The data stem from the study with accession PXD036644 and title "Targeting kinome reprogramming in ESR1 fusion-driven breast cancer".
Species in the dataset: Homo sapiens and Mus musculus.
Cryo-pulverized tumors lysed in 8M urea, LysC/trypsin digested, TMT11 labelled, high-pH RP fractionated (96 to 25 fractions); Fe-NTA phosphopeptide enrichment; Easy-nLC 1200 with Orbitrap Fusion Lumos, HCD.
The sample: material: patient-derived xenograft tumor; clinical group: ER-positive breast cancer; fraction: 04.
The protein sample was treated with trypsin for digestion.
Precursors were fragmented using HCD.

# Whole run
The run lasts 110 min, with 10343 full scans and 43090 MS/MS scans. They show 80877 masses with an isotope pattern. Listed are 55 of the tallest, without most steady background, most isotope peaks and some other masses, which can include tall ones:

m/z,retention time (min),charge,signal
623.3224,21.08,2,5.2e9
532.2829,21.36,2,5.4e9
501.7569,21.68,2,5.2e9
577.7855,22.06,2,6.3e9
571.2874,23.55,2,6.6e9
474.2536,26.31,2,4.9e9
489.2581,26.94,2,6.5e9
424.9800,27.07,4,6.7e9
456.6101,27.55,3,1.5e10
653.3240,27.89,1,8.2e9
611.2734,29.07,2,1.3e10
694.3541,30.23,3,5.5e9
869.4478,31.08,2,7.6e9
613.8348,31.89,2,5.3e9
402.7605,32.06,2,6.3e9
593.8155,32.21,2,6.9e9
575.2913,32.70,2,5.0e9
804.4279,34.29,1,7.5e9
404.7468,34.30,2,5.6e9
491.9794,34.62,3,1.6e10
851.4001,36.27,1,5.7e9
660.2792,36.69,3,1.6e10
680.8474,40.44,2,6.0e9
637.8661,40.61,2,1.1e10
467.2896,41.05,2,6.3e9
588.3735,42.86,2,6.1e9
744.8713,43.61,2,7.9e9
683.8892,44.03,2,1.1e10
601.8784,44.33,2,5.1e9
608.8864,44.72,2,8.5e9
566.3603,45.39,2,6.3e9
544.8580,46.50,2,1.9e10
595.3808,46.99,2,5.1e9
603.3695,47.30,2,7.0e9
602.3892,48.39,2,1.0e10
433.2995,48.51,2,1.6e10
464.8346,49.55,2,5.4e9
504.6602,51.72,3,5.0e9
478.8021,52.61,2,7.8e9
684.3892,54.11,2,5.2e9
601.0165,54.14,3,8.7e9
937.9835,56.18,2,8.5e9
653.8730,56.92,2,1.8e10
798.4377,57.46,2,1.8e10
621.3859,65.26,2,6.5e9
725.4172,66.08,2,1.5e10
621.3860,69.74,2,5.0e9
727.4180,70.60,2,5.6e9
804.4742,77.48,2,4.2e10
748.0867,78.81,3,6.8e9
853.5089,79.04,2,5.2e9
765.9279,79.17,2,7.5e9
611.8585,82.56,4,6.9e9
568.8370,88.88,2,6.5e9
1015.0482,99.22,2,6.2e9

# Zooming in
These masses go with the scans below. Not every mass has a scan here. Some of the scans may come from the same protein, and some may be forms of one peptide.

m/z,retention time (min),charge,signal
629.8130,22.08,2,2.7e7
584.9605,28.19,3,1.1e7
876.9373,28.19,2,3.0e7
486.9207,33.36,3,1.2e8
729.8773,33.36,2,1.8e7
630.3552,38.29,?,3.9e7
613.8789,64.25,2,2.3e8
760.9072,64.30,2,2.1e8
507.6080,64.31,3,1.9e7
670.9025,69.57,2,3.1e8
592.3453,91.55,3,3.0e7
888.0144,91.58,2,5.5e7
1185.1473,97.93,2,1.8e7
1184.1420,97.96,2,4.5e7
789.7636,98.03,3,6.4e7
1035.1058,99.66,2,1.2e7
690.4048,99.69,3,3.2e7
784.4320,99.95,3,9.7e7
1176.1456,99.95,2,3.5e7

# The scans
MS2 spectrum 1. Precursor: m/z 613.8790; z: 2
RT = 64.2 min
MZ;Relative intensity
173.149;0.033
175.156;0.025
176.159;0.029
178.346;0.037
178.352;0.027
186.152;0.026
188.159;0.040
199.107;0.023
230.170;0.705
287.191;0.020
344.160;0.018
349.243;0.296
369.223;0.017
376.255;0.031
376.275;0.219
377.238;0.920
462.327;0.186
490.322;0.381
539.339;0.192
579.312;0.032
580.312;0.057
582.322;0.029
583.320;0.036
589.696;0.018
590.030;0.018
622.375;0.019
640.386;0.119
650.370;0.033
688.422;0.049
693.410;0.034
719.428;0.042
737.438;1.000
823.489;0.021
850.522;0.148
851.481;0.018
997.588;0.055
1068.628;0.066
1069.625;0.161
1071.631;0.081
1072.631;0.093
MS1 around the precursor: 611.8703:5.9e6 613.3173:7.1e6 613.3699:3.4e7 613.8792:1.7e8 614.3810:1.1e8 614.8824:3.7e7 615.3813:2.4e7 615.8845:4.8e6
Sequence: no reliable match

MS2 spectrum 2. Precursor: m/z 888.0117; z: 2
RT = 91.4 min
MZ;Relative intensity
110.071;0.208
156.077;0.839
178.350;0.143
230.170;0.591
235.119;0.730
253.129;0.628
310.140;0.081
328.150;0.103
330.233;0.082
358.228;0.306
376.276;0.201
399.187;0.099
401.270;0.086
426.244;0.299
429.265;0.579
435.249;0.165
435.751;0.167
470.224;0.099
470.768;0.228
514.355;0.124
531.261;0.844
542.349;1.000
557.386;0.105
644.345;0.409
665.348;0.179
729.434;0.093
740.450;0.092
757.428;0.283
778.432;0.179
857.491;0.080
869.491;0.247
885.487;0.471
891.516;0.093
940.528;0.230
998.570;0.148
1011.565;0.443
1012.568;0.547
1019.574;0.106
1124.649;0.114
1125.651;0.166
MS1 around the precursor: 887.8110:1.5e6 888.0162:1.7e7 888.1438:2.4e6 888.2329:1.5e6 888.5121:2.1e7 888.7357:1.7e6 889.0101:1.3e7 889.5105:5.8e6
Sequence: (+229.16)-QALPTEAAILTLAPH
Est. probability: 99%
Other possibilities: none
Identified fragments:
156.077 y1
253.129 y2
358.228 b1
429.265 b2
542.349 b3
740.450 b5
869.491 b6
940.528 b7
1011.565 b8
1124.649 b9
235.119 y2-18
330.233 a1
401.270 a2
514.355 a3
310.140 internal PTE-18
328.150 internal PTE
399.187 internal PTEA
470.224 internal PTEAA
110.071 immonium H
230.170 whole tag
1012.568 b8 iso1

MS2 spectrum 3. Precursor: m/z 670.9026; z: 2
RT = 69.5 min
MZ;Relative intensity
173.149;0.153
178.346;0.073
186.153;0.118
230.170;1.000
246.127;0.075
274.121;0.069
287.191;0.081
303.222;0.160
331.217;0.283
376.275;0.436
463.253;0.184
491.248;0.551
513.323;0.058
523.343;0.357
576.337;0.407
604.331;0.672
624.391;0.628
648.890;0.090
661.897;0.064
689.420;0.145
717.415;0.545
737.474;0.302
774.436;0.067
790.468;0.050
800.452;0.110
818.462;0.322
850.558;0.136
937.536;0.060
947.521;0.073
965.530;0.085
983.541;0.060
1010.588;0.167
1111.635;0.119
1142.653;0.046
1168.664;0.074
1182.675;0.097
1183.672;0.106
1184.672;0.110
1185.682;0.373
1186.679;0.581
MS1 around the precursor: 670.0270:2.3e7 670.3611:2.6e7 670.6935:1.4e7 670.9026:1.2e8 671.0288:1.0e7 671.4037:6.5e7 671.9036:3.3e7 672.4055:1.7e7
Sequence: (+229.16)-TC(+57.02)LITFK(+229.16)
Est. probability: 99%
Other possibilities: none
Identified fragments:
376.275 y1
523.343 y2
624.391 y3
737.474 y4
850.558 y5
1010.588 y6
331.217 b1
491.248 b2
604.331 b3
717.415 b4
818.462 b5
965.530 b6
800.452 b5-18
947.521 b6-18
303.222 a1
463.253 a2
576.337 a3
689.420 a4
790.468 a5
937.536 a6
661.897 precursor-18^2
246.127 internal C(+57.02)L-28
274.121 internal C(+57.02)L
230.170 whole tag

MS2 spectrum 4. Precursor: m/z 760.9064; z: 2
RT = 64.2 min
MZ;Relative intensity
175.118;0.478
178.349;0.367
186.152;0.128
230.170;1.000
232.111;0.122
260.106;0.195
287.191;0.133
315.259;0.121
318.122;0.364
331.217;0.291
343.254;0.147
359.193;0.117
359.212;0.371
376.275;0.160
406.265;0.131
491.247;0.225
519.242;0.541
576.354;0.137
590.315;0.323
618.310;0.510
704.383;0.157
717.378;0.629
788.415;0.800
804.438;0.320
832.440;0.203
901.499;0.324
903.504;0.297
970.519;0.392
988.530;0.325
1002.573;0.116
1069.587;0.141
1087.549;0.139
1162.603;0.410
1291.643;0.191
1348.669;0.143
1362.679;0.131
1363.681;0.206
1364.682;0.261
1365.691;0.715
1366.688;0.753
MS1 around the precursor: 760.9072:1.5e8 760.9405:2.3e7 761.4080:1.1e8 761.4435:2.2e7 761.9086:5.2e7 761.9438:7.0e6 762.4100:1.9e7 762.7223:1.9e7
Sequence: (+229.16)-EC(+57.02)VVALSVVC(+57.02)R
Est. probability: 99%
Other possibilities: none
Identified fragments:
175.118 y1
804.438 y7
903.504 y8
1002.573 y9
1162.603 y10
359.212 b1
519.242 b2
618.310 b3
717.378 b4
788.415 b5
901.499 b6
988.530 b7
318.122 y2-17
970.519 b7-18
1069.587 b8-18
331.217 a1
491.247 a2
590.315 a3
232.111 internal C(+57.02)V-28
260.106 internal C(+57.02)V
230.170 whole tag

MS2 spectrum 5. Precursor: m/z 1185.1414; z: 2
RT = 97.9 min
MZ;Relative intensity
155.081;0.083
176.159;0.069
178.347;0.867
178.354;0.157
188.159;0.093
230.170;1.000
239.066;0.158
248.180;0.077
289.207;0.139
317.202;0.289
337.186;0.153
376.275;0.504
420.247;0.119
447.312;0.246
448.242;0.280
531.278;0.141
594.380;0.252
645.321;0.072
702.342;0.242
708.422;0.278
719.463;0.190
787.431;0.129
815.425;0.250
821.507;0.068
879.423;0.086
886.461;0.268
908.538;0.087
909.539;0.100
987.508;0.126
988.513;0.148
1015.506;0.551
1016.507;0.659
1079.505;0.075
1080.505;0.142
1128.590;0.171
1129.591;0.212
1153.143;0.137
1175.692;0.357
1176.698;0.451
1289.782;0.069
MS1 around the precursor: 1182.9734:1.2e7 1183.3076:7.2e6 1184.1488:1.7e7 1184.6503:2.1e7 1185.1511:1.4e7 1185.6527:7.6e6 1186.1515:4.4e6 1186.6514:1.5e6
Sequence: (+229.16)-SMM(+15.99)GGGLAEIPGLSINFAK(+229.16) selected as M+2
Est. probability: 95%
Other possibilities: (+229.16)-SM(+15.99)MGGGLAEIPGLSINFAK(+229.16) selected as M+2 - 5%
Identified fragments (top candidate):
376.275 y1
447.312 y2
594.380 y3
708.422 y4
821.507 y5
908.538 y6
1175.692 y9
317.202 b1
448.242 b2
879.423 b7
1079.505 b9
531.278 b3-64
645.321 b5-64
702.342 b6-64
815.425 b7-64
886.461 b8-64
1015.506 b9-64
1128.590 b10-64
289.207 a1
420.247 a2
230.170 whole tag
909.539 y6 iso1
1016.507 b9-64 iso1
1080.505 b9 iso1
1129.591 b10-64 iso1
1176.698 y9 iso1

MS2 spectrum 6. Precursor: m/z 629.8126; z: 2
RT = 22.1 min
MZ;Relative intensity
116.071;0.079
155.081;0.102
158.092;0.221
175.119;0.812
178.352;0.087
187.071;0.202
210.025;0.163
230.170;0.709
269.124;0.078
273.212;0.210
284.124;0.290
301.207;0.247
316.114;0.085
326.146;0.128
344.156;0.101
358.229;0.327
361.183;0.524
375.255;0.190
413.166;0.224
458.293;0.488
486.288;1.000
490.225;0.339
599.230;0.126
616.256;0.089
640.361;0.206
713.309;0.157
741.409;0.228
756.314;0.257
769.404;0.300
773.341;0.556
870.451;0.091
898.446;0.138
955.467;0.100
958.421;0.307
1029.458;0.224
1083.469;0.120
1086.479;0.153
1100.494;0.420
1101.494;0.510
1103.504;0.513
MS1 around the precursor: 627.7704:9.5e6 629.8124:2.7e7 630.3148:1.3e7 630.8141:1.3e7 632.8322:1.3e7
Sequence: (+229.16)-AGQPGEEGER
Est. probability: 99%
Other possibilities: none
Identified fragments:
175.119 y1
361.183 y3
490.225 y4
773.341 y7
958.421 y9
301.207 b1
358.229 b2
486.288 b3
640.361 b5
769.404 b6
898.446 b7
955.467 b8
158.092 y1-17
344.156 y3-17
756.314 y7-17
273.212 a1
458.293 a3
741.409 a6
870.451 a7
155.081 internal PG
187.071 internal GE
284.124 internal PGE
316.114 internal GEE
413.166 internal PGEE
599.230 internal PGEEGE
230.170 whole tag

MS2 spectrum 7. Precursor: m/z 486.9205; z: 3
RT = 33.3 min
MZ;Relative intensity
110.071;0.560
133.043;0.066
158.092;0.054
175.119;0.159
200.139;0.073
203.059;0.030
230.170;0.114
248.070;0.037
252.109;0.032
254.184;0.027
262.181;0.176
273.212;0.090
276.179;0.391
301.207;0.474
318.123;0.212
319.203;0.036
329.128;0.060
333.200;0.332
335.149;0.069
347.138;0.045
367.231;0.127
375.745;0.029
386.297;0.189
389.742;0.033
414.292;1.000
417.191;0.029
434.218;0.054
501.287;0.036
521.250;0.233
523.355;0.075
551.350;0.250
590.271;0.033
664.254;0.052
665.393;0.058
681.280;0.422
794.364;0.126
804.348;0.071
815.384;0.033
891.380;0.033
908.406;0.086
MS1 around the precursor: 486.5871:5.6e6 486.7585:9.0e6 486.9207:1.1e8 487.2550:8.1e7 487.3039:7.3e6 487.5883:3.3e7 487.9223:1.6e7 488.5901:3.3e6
Sequence: (+229.16)-AIHNIC(+57.02)SVC(+57.02)R
Est. probability: 99%
Other possibilities: none
Identified fragments:
175.119 y1
335.149 y2
434.218 y3
521.250 y4
681.280 y5
794.364 y6
908.406 y7
301.207 b1
414.292 b2
551.350 b3
276.179 b3^2
665.393 b4
333.200 b4^2
389.742 b5^2
158.092 y1-17
318.123 y2-17
417.191 y3-17
664.254 y5-17
891.380 y7-17
273.212 a1
386.297 a2
523.355 a3
248.070 internal C(+57.02)S
252.109 internal HN
329.128 internal C(+57.02)SV-18
347.138 internal C(+57.02)SV
110.071 immonium H
133.043 immonium C(cam)
230.170 whole tag

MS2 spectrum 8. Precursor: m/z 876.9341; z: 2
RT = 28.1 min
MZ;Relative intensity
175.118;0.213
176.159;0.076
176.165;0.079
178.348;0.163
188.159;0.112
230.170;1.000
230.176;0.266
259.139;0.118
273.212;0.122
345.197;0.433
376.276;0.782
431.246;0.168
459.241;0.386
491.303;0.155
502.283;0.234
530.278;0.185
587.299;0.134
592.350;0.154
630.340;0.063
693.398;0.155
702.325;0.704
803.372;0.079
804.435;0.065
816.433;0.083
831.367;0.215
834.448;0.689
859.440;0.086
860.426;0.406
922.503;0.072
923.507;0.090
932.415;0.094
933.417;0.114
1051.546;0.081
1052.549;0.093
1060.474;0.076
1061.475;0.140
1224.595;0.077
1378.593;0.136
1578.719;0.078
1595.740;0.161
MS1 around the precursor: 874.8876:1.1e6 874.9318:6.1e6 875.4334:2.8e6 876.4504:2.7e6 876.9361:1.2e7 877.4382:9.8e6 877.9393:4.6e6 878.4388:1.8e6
Sequence: (+229.16)-DNAGDETQTTDK(+229.16)
Est. probability: 99%
Other possibilities: none
Identified fragments:
376.276 y1
491.303 y2
592.350 y3
693.398 y4
922.503 y6
1051.546 y7
345.197 b1
459.241 b2
530.278 b3
587.299 b4
702.325 b5
831.367 b6
932.415 b7
1060.474 b8
804.435 y5-17
431.246 a2
502.283 a3
803.372 a6
230.170 whole tag
1052.549 y7 iso1

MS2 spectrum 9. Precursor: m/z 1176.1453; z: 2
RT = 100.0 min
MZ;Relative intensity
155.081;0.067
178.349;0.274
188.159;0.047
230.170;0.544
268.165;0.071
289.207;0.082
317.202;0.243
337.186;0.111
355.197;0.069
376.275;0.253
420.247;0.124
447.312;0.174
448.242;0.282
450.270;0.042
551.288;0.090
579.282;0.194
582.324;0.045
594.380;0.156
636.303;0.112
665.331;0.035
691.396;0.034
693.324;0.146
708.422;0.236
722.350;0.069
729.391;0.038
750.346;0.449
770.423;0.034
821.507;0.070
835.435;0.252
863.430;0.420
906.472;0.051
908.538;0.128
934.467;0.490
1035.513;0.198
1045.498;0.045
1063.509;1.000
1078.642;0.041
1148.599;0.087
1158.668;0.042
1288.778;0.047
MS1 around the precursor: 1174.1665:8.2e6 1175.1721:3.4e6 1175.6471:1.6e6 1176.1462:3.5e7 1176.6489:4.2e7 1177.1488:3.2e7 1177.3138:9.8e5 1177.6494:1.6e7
Sequence: (+229.16)-SMMGGGLAEIPGLSINFAK(+229.16)
Est. probability: 99%
Other possibilities: none
Identified fragments:
376.275 y1
447.312 y2
594.380 y3
708.422 y4
821.507 y5
908.538 y6
1078.642 y8
1288.778 y10
317.202 b1
448.242 b2
579.282 b3
636.303 b4
693.324 b5
750.346 b6
863.430 b7
934.467 b8
1063.509 b9
691.396 y4-17
1158.668 y9-17
1045.498 b9-18
289.207 a1
420.247 a2
551.288 a3
665.331 a5
722.350 a6
835.435 a7
906.472 a8
1035.513 a9
155.081 internal PG
268.165 internal IPG
355.197 internal PGLS
582.324 internal PGLSIN
230.170 whole tag

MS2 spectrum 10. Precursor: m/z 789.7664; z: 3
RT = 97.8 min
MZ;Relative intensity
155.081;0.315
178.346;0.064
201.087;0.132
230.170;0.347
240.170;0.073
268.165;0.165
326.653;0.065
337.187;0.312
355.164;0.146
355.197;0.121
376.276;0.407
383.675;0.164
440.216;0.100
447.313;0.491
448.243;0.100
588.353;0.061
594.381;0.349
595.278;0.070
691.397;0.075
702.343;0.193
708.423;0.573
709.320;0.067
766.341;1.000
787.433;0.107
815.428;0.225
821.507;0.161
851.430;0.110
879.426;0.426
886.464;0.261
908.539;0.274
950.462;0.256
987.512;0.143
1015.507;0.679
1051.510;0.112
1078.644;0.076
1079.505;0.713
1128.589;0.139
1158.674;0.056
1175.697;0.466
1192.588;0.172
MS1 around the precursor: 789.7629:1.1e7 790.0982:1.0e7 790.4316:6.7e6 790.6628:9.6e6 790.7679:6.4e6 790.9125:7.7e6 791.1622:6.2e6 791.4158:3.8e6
Relative to scan 9, the neutral mass is about 16.00 Da heavier. Recurring here: scan 9's b2, y1, y2, y3, y4, y5, y6 and y8. Shifted by that mass: scan 9's b3 to 595.278, b5 to 709.320, b6 to 766.341, b7 to 879.426, b8 to 950.462.
Sequence: (+229.16)-SMM(+15.99)GGGLAEIPGLSINFAK(+229.16)
Est. probability: 95%
Other possibilities: (+229.16)-SM(+15.99)MGGGLAEIPGLSINFAK(+229.16) - 5%
Identified fragments (top candidate):
376.276 y1
447.313 y2
594.381 y3
708.423 y4
821.507 y5
908.539 y6
1078.644 y8
1175.697 y9
588.353 y9^2
448.243 b2
595.278 b3
709.320 b5
766.341 b6
879.426 b7
950.462 b8
1079.505 b9
1192.588 b10
691.397 y4-17
1158.674 y9-17
702.343 b6-64
815.428 b7-64
886.464 b8-64
1015.507 b9-64
1128.589 b10-64
851.430 a7
1051.510 a9
155.081 internal PG
201.087 internal AE
268.165 internal IPG
355.197 internal PGLS
230.170 whole tag

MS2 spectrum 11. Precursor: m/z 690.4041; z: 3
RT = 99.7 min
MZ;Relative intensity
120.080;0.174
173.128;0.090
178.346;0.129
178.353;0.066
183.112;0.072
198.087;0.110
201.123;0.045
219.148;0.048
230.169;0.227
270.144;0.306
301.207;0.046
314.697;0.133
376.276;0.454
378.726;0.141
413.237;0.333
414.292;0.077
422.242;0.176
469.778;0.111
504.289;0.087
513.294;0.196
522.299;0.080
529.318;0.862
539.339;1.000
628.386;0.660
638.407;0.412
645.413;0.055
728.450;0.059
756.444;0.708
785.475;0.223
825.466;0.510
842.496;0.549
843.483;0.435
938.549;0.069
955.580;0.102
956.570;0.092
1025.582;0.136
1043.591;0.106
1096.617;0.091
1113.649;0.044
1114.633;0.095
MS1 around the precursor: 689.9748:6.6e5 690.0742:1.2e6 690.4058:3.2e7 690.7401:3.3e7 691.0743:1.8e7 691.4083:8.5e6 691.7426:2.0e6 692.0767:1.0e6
Sequence: (+229.16)-ALDVQSLSALGFVYK(+229.16)
Est. probability: 99%
Other possibilities: none
Identified fragments:
376.276 y1
539.339 y2
638.407 y3
785.475 y4
842.496 y5
955.580 y6
1113.649 y8
301.207 b1
414.292 b2
529.318 b3
628.386 b4
756.444 b5
843.483 b6
1043.591 b8
1114.633 b9
413.237 y5-17^2
469.778 y6-17^2
825.466 b6-18
938.549 b7-18
1025.582 b8-18
1096.617 b9-18
728.450 a5
173.128 internal SL-28
183.112 internal SL-18
201.123 internal SL
120.080 immonium F
230.169 whole tag

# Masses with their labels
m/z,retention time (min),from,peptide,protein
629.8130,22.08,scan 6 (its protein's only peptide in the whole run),(+229.16)-AGQPGEEGER,Col5a3 (rests on one peptide)
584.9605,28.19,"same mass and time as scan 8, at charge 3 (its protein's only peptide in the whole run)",(+229.16)-DNAGDETQTTDK(+229.16),Pdpn (rests on one peptide)
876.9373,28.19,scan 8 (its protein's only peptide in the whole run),(+229.16)-DNAGDETQTTDK(+229.16),Pdpn (rests on one peptide)
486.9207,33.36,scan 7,(+229.16)-AIHNIC(+57.02)SVC(+57.02)R,TNPO3
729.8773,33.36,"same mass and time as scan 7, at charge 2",(+229.16)-AIHNIC(+57.02)SVC(+57.02)R,TNPO3
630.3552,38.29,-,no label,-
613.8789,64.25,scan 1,no label,-
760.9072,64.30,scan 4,(+229.16)-EC(+57.02)VVALSVVC(+57.02)R,LPCAT1
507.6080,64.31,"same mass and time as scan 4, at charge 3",(+229.16)-EC(+57.02)VVALSVVC(+57.02)R,LPCAT1
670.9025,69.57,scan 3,(+229.16)-TC(+57.02)LITFK(+229.16),LPCAT1
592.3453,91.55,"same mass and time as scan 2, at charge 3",(+229.16)-QALPTEAAILTLAPH,LPCAT1
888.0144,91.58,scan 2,(+229.16)-QALPTEAAILTLAPH,LPCAT1
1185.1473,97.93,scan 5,(+229.16)-SMM(+15.99)GGGLAEIPGLSINFAK(+229.16) selected as M+2 (site uncertain),HSD17B4
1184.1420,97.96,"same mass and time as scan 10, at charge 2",(+229.16)-SMM(+15.99)GGGLAEIPGLSINFAK(+229.16) (site uncertain),HSD17B4
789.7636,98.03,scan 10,(+229.16)-SMM(+15.99)GGGLAEIPGLSINFAK(+229.16) (site uncertain),HSD17B4
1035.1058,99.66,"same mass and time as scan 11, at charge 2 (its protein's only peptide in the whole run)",(+229.16)-ALDVQSLSALGFVYK(+229.16),IFIT5 (rests on one peptide)
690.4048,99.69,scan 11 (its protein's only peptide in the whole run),(+229.16)-ALDVQSLSALGFVYK(+229.16),IFIT5 (rests on one peptide)
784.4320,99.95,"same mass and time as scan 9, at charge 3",(+229.16)-SMMGGGLAEIPGLSINFAK(+229.16),HSD17B4
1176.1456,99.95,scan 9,(+229.16)-SMMGGGLAEIPGLSINFAK(+229.16),HSD17B4

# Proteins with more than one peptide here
- Scans 2, 3 and 4: 3 peptides of Lysophosphatidylcholine acyltransferase 1 (LPCAT1, Q8NF37, Homo sapiens). These scans cover residues 121-135, 215-221 and 403-413 of its 534 residues.